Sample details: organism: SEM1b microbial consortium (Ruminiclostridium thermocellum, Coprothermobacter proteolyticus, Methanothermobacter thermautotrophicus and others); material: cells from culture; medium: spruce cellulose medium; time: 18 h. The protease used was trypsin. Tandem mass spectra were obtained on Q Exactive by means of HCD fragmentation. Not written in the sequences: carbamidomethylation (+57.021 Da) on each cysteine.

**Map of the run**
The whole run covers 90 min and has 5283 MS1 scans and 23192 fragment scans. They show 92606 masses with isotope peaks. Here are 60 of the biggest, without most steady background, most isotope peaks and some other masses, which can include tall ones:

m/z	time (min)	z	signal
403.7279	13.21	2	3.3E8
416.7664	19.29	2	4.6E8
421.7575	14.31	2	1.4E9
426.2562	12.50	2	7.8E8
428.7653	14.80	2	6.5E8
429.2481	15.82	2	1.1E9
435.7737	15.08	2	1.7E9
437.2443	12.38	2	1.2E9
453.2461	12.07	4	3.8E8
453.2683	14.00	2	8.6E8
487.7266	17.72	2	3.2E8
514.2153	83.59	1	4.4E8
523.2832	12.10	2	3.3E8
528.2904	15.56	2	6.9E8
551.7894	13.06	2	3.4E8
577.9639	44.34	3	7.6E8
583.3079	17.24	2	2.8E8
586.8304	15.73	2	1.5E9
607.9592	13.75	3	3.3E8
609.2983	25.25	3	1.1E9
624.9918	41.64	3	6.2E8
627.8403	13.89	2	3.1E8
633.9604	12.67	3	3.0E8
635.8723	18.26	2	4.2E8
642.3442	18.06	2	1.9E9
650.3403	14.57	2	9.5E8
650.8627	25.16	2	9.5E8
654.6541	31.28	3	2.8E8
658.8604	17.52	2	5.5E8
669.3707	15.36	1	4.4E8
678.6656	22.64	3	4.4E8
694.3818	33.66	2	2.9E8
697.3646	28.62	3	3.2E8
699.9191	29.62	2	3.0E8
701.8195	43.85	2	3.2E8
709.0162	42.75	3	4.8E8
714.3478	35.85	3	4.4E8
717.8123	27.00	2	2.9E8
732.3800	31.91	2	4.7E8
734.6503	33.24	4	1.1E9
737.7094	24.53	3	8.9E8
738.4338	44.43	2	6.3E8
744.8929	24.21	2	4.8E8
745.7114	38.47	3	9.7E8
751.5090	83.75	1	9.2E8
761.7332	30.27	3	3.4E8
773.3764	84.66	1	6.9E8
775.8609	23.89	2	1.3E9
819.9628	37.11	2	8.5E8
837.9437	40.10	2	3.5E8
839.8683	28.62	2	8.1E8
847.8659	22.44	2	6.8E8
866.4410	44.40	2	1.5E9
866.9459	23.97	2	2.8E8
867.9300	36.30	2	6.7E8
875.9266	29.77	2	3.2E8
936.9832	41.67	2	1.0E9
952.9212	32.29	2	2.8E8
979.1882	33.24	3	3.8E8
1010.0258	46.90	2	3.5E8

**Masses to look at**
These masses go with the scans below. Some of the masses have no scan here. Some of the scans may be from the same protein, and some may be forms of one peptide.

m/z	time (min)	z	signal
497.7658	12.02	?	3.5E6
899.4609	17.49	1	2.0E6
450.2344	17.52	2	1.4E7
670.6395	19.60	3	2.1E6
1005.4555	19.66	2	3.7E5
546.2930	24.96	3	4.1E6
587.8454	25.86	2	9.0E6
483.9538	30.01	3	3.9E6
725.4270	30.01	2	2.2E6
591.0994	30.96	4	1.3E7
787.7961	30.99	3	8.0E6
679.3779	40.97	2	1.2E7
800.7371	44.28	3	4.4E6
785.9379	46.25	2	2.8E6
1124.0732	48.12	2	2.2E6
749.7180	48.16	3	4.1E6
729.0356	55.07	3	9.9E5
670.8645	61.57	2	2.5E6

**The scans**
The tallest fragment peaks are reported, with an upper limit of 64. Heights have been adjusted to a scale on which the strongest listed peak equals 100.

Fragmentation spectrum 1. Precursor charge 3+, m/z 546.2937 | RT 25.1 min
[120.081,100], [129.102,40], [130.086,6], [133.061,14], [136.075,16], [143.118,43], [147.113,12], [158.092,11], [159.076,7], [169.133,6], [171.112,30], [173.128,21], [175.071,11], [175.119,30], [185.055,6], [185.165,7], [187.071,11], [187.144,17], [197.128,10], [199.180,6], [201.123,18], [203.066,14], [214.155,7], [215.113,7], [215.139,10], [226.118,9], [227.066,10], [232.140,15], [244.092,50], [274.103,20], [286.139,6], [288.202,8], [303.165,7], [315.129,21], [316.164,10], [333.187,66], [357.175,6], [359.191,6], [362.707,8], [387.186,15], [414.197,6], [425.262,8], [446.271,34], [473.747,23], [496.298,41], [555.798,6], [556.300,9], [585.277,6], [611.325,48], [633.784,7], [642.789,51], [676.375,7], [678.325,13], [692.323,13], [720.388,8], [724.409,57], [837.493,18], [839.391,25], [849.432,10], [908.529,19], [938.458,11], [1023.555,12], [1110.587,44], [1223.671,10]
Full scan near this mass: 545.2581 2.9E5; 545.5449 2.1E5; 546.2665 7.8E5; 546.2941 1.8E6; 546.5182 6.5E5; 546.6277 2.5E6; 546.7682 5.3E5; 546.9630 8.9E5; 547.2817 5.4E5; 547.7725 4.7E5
Peak annotations: y(6) at 724.41, y(5) at 611.33, y(10) at 1110.59, a(2) at 143.12, y(4) at 496.30, y(1) at 175.12, b(2) at 171.11, int ADQ at 315.13, int SDA at 274.10, y(8) at 908.53, y(7) at 837.49, int ISDA at 387.19, y(9) at 1023.56, y(1)-NH3 at 158.09, y(11) at 1223.67, y(6) 2+ at 362.71, y(2) at 288.20, y(3) at 425.26, y(12) 2+ at 676.38, b(4) at 414.20, int DQI at 357.18, b(3) at 286.14, y(10) 2+ at 555.80
Candidate: VADQISDAILDAHLR
Estimated confidence: 0.99

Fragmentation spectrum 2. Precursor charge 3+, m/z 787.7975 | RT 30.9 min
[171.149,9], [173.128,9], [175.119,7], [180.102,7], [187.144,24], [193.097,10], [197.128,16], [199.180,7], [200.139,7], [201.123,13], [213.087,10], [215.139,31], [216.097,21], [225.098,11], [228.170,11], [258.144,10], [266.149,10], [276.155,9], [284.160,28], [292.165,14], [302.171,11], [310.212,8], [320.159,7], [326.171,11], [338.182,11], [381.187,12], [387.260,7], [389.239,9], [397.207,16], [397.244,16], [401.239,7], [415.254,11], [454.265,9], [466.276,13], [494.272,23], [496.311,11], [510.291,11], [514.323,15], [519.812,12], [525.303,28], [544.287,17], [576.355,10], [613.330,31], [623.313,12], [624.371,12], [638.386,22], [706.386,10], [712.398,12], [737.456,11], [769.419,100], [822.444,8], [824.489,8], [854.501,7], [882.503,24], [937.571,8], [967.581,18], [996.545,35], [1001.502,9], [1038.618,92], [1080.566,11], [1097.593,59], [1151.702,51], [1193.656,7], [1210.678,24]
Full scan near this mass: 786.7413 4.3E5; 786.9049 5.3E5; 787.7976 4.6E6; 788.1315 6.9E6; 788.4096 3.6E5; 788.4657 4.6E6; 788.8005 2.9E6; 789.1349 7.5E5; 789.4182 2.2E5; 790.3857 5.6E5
Peak annotations: y(7) at 769.42, b(10) at 1038.62, y(10) at 1097.59, b(11) at 1151.70, y(9) at 996.55, b(2) at 215.14, y(5) at 613.33, b(3)-H2O at 284.16, a(2) at 187.14, y(8) at 882.50, y(11) at 1210.68, int TN at 216.10, b(9) at 967.58, b(2)-H2O at 197.13, b(4)-H2O at 397.24, int PDIA at 397.21, b(5) at 514.32, int SI at 201.12, int GVSH at 381.19, b(10) 2+ at 519.81, y(6) at 712.40, b(5)-H2O at 496.31, int SHI at 338.18, int SH at 225.10, b(3) at 302.17, int PDI at 326.17, int VK at 228.17, int PDIAI at 510.29, b(4) at 415.25, y(10)-NH3 at 1080.57, b(11) 2+ at 576.36, int PD at 213.09, y(2)-H2O at 258.14, y(3) at 389.24, int SI-CO at 173.13, y(2) at 276.16, int KPDI at 454.27, b(8) at 854.50, a(4) at 387.26, int TSIV at 401.24, y(11)-NH3 at 1193.66
Candidate: LTSIVKPDIAIITNIGVSHIEK
Estimated confidence: 0.99

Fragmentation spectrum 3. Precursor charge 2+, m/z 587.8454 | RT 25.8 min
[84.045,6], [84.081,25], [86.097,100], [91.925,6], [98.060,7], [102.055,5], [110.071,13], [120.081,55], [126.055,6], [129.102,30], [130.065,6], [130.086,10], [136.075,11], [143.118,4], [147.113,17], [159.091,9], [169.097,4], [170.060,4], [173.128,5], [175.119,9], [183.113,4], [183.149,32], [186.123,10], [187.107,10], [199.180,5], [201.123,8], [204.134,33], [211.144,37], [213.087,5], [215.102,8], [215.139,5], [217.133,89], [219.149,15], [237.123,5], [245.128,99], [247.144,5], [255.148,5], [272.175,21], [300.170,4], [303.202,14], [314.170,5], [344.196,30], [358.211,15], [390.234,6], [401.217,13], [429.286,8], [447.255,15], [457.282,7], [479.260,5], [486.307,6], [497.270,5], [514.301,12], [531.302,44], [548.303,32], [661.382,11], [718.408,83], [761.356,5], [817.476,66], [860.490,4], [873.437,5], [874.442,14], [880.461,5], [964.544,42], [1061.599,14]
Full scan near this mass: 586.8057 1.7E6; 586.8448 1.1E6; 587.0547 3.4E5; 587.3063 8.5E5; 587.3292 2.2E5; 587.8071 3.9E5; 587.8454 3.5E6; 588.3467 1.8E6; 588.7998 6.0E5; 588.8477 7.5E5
Peak annotations: immonium L/I at 86.10, int PF at 245.13, int PF-CO at 217.13, y(8) at 718.41, y(9) at 817.48, immonium F at 120.08, y(11) 2+ at 531.30, y(10) at 964.54, b(2) at 211.14, y(2) at 204.13, y(6) at 548.30, a(2) at 183.15, int PFV at 344.20, y(1)-H2O at 129.10, immonium K-NH3 at 84.08, y(1) at 147.11, int FV-CO at 219.15, b(3) at 358.21, y(5) at 447.26, y(3) at 303.20, y(11) at 1061.60, int PFVG at 401.22, b(5) at 514.30, y(7) at 661.38, y(2)-H2O at 186.12, y(1)-NH3 at 130.09, y(2)-NH3 at 187.11, a(4) at 429.29, b(4) at 457.28, y(4) at 390.23, a(5) at 486.31, int FV at 247.14, int IT at 215.14
Candidate: IPFVGITGSVGK
Estimated confidence: 0.99

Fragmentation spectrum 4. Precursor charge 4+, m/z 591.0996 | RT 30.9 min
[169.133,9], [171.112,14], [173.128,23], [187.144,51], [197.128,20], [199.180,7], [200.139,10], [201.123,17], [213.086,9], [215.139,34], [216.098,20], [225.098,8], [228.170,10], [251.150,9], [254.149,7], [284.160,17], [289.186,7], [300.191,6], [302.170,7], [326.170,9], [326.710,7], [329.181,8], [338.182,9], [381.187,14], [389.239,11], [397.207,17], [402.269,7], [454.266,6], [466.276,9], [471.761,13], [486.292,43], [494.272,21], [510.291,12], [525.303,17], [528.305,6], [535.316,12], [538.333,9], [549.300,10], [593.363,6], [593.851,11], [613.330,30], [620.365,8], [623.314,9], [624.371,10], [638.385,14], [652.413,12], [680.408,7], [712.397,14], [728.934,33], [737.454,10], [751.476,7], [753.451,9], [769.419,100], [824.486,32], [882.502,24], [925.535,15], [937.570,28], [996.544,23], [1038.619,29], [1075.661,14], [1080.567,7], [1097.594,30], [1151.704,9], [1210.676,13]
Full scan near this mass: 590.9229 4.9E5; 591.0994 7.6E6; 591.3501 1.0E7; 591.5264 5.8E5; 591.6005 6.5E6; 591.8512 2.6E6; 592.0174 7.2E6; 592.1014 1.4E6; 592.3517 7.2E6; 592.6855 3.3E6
The same neutral mass as scan 2, at another charge and at about the same time. The peaks in common include that scan's y(3), y(5), y(6), y(7), y(8), y(9), y(10) and y(11).
Peak annotations: y(7) at 769.42, a(2) at 187.14, b(2) at 215.14, y(5) at 613.33, y(10) at 1097.59, b(10) at 1038.62, y(8) at 882.50, y(9) at 996.54, int SI-CO at 173.13, int TN at 216.10, b(2)-H2O at 197.13, int SI at 201.12, int PDIA at 397.21, b(3)-H2O at 284.16, y(6) at 712.40, int GVSH at 381.19, y(11) at 1210.68, int PDIAI at 510.29, y(3) at 389.24, y(10) 2+ at 549.30, int VK at 228.17, int HI at 251.15, int PDI at 326.17, int PD at 213.09, b(11) at 1151.70, int SHI at 338.18, int ITN at 329.18, int SH at 225.10, y(10)-NH3 at 1080.57, b(3) at 302.17, int KPDI at 454.27, int SIV at 300.19
Candidate: LTSIVKPDIAIITNIGVSHIEK
Estimated confidence: 0.98
Probably mixed in: AVFPGVQGGPLVHIIAAK, charge 3, m/z 592.02; its peaks: b(2) at 171.11, y(3) at 289.19, y(4) at 402.27, y(6) at 652.41, y(7) at 751.48, y(11) at 1075.66

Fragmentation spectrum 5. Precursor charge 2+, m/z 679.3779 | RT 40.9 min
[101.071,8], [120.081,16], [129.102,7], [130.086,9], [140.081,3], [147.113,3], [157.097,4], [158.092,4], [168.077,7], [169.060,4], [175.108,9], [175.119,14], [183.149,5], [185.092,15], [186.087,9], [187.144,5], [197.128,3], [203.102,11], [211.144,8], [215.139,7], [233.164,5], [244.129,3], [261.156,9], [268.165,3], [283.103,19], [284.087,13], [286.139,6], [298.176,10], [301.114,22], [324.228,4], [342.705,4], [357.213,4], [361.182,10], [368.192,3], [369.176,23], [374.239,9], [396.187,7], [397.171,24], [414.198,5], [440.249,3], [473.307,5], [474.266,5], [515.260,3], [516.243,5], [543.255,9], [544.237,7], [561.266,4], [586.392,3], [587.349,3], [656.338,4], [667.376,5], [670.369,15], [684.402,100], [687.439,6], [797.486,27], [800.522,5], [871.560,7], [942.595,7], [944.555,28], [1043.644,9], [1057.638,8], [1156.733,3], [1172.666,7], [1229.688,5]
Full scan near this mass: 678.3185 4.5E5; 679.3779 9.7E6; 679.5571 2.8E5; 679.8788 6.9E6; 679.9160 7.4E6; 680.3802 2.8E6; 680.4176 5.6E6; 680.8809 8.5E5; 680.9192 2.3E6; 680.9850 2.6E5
Peak annotations: y(6) at 684.40, y(8) at 944.56, y(7) at 797.49, b(4)-NH3 at 397.17, b(3) at 301.11, b(3)-H2O at 283.10, immonium F at 120.08, precursor-H2O 2+ at 670.37, y(1) at 175.12, b(3)-NH3 at 284.09, y(3) at 361.18, b(2) at 186.09, b(5)-H2O at 543.26, a(1) at 101.07, int IP at 211.14, y(9) at 1057.64, b(5)-NH3 at 544.24, b(2)-H2O at 168.08, y(10) at 1172.67, b(4)-H2O at 396.19, int GDL at 286.14, b(4) at 414.20, y(4) at 474.27, y(6)-NH3 at 667.38, y(11) at 1229.69, int IP-CO at 183.15, y(6) 2+ at 342.71, a(2) at 158.09, b(2)-NH3 at 169.06, b(6)-H2O at 656.34, int IPL at 324.23, b(5) at 561.27, y(5) at 587.35
Candidate: QGDLFIPLIGER
Estimated confidence: 0.99

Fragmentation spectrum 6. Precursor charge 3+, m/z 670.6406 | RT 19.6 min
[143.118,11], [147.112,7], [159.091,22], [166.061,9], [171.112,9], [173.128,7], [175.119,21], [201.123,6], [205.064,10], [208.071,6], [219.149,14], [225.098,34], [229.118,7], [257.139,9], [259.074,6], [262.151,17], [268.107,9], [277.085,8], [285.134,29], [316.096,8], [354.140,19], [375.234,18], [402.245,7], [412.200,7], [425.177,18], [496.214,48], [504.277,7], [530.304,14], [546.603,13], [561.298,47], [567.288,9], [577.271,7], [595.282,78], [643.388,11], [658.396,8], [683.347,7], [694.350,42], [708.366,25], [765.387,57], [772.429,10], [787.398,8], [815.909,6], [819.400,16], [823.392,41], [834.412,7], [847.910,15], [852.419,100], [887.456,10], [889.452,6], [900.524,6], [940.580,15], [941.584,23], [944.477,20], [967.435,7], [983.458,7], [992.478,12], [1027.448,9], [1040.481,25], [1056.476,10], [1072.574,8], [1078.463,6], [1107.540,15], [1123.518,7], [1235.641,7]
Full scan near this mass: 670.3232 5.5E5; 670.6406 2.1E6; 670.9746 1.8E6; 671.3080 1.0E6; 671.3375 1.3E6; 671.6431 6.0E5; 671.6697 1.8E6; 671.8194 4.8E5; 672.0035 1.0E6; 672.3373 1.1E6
Peak annotations: y(8) at 852.42, b(6) at 595.28, y(7) at 765.39, b(5) at 496.21, y(5) at 561.30, b(7) at 694.35, b(8) at 823.39, b(2) at 225.10, y(10) at 1040.48, y(6) at 708.37, y(1) at 175.12, b(3) at 354.14, y(3) at 375.23, b(4) at 425.18, y(2) at 262.15, int AV-CO at 143.12, int M(ox)G at 205.06, a(6) at 567.29, b(10) at 1027.45, int AV at 171.11, int EM(ox) at 277.09, y(11)-CH4SO at 1123.52, b(6)-H2O at 577.27, y(9) at 983.46, b(8) 2+ at 412.20, int VE at 229.12, y(4) at 504.28, int IS-CO at 173.13, y(8)-H2O at 834.41, int EM(ox)-H2O at 259.07, int IS at 201.12
Candidate: SHEAAVVEM(ox)GMSGFGEISR
Estimated confidence: 0.99

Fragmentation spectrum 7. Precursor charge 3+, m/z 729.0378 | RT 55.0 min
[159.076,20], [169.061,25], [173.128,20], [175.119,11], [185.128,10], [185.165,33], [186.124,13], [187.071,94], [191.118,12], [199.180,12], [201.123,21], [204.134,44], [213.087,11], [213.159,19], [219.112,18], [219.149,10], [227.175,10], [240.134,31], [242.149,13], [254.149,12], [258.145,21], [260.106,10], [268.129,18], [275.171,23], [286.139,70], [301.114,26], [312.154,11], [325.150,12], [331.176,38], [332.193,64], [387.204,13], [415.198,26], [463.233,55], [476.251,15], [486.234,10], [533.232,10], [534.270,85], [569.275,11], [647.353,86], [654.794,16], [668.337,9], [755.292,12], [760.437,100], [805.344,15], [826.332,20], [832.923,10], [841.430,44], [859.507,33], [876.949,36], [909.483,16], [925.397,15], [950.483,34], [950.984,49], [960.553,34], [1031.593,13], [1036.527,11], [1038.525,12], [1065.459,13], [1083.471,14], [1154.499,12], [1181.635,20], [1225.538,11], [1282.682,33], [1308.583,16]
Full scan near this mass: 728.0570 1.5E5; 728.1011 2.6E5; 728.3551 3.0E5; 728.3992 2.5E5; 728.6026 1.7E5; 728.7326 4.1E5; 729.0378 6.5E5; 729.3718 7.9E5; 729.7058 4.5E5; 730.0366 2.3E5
Peak annotations: none made
Candidate: none found

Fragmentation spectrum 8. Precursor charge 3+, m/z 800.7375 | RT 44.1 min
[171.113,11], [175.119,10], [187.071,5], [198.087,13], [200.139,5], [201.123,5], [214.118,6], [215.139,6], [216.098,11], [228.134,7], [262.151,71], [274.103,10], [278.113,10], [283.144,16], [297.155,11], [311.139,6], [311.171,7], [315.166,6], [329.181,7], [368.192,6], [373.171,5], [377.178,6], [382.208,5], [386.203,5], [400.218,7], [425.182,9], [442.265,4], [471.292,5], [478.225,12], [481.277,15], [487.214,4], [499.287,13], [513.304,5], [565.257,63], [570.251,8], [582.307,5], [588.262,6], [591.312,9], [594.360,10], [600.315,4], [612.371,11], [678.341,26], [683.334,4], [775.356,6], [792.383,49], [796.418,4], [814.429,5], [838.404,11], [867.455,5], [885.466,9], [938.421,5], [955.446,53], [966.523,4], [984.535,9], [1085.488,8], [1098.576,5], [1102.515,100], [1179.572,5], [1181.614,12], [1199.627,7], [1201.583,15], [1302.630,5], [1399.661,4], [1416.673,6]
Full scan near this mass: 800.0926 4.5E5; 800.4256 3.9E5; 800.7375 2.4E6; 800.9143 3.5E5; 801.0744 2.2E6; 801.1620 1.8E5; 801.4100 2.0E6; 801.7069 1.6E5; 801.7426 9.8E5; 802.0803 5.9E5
Peak annotations: y(9) at 1102.52, y(2) at 262.15, y(5) at 565.26, y(8) at 955.45, y(7) at 792.38, y(6) at 678.34, int FY-CO at 283.14, b(6)-H2O at 481.28, y(10) at 1201.58, int NT-H2O at 198.09, b(6) at 499.29, b(13)-H2O at 1181.61, y(4) at 478.23, b(2) at 171.11, int NT at 216.10, int VNT-H2O at 297.16, b(7) at 612.37, int YN at 278.11, y(1) at 175.12, b(7)-H2O at 594.36, int SGE at 274.10, int FYN at 425.18, b(10) at 885.47, b(11) at 984.54, y(9)-NH3 at 1085.49, b(3) at 228.13, int GGTL at 329.18, b(13) at 1199.63, b(5)-H2O at 368.19, y(7)-NH3 at 775.36, int VNT at 315.17, int FY at 311.14, y(12) at 1416.67, int TL at 215.14, y(3) at 377.18, int VN at 214.12, y(8)-NH3 at 938.42, int SGEV at 373.17, b(10)-H2O at 867.46, y(11) at 1302.63, a(3) at 200.14, int IS at 201.12, b(5) at 386.20, int GE at 187.07, a(6) at 471.29, b(12) at 1098.58, b(11)-H2O at 966.52
Candidate: AVGGTLISGEVNTVFYNISTDSR
Estimated confidence: 0.98

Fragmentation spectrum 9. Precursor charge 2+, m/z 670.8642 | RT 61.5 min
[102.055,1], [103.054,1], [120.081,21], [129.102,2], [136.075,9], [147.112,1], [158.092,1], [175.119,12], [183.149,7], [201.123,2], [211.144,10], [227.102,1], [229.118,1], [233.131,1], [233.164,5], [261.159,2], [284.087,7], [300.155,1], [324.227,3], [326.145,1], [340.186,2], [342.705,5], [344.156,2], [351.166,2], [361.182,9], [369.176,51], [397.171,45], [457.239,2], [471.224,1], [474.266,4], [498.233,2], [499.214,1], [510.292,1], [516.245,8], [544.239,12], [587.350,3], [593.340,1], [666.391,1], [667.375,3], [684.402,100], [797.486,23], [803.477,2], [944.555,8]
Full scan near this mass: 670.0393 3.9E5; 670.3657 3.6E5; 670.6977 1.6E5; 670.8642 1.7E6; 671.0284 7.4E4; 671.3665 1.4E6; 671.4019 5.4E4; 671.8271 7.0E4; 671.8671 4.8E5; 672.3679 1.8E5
Against scan 5, this peptide measures about 17.03 Da lighter. Recurring here: that scan's y(1), y(3), y(4), y(5), y(6), y(6) 2+, y(7) and y(8). Moved by the same mass: that scan's b(3) to 284.09, b(4) to 397.17, b(5) to 544.24.
Peak annotations: y(6) at 684.40, a(4) at 369.18, b(4) at 397.17, y(7) at 797.49, immonium F at 120.08, b(5) at 544.24, y(1) at 175.12, int IP at 211.14, y(3) at 361.18, y(8) at 944.56, a(5) at 516.25, int IP-CO at 183.15, b(3) at 284.09, y(6) 2+ at 342.71, int LF-CO at 233.16, y(4) at 474.27, y(6)-NH3 at 667.38, int IPL at 324.23, y(5) at 587.35, int DL-CO at 201.12, y(4)-NH3 at 457.24, int LF at 261.16, y(3)-NH3 at 344.16, y(1)-NH3 at 158.09, immonium E at 102.06, y(6)-H2O at 666.39, int PLIGE at 510.29, int DL at 229.12, int IGE at 300.16
Candidate: (pyro)-QGDLFIPLIGER
Estimated confidence: 0.99

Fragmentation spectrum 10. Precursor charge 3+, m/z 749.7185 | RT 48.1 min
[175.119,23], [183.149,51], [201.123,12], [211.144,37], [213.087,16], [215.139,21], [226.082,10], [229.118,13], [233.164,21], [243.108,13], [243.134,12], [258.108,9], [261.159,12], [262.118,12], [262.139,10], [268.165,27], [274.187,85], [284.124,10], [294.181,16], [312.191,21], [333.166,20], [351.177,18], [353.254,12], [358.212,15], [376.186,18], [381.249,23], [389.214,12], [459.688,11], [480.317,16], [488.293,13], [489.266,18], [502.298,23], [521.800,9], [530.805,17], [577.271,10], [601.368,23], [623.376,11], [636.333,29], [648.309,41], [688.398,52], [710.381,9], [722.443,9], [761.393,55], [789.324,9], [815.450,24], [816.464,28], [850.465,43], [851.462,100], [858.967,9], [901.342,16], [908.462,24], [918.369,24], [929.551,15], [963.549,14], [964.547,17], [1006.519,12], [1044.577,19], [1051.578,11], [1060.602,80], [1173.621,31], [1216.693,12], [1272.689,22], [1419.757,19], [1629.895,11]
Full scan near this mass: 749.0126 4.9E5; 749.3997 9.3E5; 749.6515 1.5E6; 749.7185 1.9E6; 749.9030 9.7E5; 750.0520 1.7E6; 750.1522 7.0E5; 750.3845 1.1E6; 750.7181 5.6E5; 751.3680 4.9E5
Peak annotations: y(9) at 1060.60, y(7) at 850.47, y(5) at 636.33, b(8) at 918.37, int PLT at 312.19, y(4) at 489.27, y(9) 2+ at 530.81, int PLT-H2O at 294.18, b(8)-NH3 at 901.34, y(8) at 963.55, b(2) at 243.11, y(11) at 1216.69, y(2) at 262.14, b(2)-NH3 at 226.08, y(9)-H2O 2+ at 521.80, b(7) at 789.32
Candidate: NQGNFNNEIGVPLTIFNLDK
Estimated confidence: 0.99

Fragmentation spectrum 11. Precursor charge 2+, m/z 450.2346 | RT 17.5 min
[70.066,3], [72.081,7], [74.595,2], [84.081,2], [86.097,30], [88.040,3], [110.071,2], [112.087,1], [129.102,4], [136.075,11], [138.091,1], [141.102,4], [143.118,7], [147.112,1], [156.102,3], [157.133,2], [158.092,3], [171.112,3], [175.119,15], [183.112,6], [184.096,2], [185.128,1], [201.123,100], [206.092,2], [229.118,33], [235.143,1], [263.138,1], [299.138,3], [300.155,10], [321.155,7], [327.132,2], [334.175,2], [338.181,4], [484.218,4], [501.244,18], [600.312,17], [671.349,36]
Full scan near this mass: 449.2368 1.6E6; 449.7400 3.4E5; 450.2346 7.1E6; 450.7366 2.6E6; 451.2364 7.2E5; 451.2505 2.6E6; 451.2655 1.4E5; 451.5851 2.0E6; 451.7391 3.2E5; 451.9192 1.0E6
Peak annotations: a(2) at 201.12, y(5) at 671.35, b(2) at 229.12, immonium L/I at 86.10, y(3) at 501.24, y(4) at 600.31, y(1) at 175.12, immonium Y at 136.08, b(3) at 300.16, immonium V at 72.08, int AV-CO at 143.12, y(2)-NH3 at 321.16, y(2) at 338.18, y(3)-NH3 at 484.22, int YY-CO at 299.14, a(1) at 88.04, y(1)-NH3 at 158.09, int AV at 171.11, int AVY at 334.18, int LA-CO at 157.13, int YY at 327.13, int LA at 185.13, int VY-CO at 235.14, int VY at 263.14, immonium R-NH3 at 112.09
Candidate: DLAVYYR
Estimated confidence: 0.99

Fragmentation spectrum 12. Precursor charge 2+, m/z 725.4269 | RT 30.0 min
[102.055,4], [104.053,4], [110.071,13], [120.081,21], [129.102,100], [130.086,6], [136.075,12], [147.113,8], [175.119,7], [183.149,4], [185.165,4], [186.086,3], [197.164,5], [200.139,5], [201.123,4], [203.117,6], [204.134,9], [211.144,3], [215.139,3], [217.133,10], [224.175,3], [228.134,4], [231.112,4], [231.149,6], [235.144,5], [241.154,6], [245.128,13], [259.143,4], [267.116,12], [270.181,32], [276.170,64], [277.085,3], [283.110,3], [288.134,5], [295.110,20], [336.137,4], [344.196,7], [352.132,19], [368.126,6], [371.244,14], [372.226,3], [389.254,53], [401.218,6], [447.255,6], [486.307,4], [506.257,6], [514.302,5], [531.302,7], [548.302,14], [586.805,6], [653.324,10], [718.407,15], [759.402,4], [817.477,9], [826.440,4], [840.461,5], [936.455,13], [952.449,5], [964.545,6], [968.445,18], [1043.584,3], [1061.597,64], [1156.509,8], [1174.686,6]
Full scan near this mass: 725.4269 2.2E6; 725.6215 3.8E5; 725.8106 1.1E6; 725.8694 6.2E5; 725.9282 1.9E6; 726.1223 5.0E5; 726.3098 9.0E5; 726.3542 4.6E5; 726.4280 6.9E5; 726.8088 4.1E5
Compared with scan 3, this peptide measures about 275.16 Da heavier. Recurring here: scan 3's y(2), y(5), y(6), y(8), y(9), y(10), y(11) and y(11) 2+. Moved by the same mass: scan 3's b(2) to 486.31 (b(4) here).
Peak annotations: y(1)-H2O at 129.10, b(2) at 276.17, y(11) at 1061.60, b(3) at 389.25, int VGI at 270.18, immonium F at 120.08, y(8) at 718.41, b(3)-H2O at 371.24, y(6) at 548.30, int PF at 245.13, int PF-CO at 217.13, y(9) at 817.48, y(2) at 204.13, y(1) at 147.11, y(11) 2+ at 531.30, int PFV at 344.20, int PFVG at 401.22, y(10) at 964.55, y(5) at 447.26, y(12) at 1174.69, y(1)-NH3 at 130.09, int PFVGI at 514.30, b(4) at 486.31, int IP-CO at 183.15, b(2)-NH3 at 259.14, int IP at 211.14, b(10)-NH3 at 1043.58, b(3)-NH3 at 372.23, int IT at 215.14
Candidate: FKIPFVGITGSVGK
Estimated confidence: 0.99

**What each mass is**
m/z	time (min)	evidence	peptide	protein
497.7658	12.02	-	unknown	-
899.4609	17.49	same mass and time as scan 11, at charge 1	DLAVYYR	murF
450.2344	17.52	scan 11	DLAVYYR	murF
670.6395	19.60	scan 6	SHEAAVVEM(ox)GMSGFGEISR	murF
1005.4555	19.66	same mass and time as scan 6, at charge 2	SHEAAVVEM(ox)GMSGFGEISR	murF
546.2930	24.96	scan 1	VADQISDAILDAHLR	metK
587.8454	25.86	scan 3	IPFVGITGSVGK	murF
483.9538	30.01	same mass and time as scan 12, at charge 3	FKIPFVGITGSVGK	murF
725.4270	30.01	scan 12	FKIPFVGITGSVGK	murF
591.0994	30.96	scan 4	LTSIVKPDIAIITNIGVSHIEK	murF
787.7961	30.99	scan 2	LTSIVKPDIAIITNIGVSHIEK	murF
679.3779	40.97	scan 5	QGDLFIPLIGER	murF
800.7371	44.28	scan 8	AVGGTLISGEVNTVFYNISTDSR	murF
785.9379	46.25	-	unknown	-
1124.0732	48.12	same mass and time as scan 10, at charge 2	NQGNFNNEIGVPLTIFNLDK	murF
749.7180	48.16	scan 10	NQGNFNNEIGVPLTIFNLDK	murF
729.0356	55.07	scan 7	unknown	-
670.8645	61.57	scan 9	(pyro)-QGDLFIPLIGER	murF

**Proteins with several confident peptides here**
- Scans 2, 3, 4, 5, 6, 8, 9, 10, 11 and 12: 8 peptides of UDP-N-acetylmuramoyl-tripeptide--D-alanyl-D-alanine ligase (murF, A3DE30, Acetivibrio thermocellus). These scans cover residues 12-34, 38-49, 93-99, 102-115 and 135-195 of its 457 residues.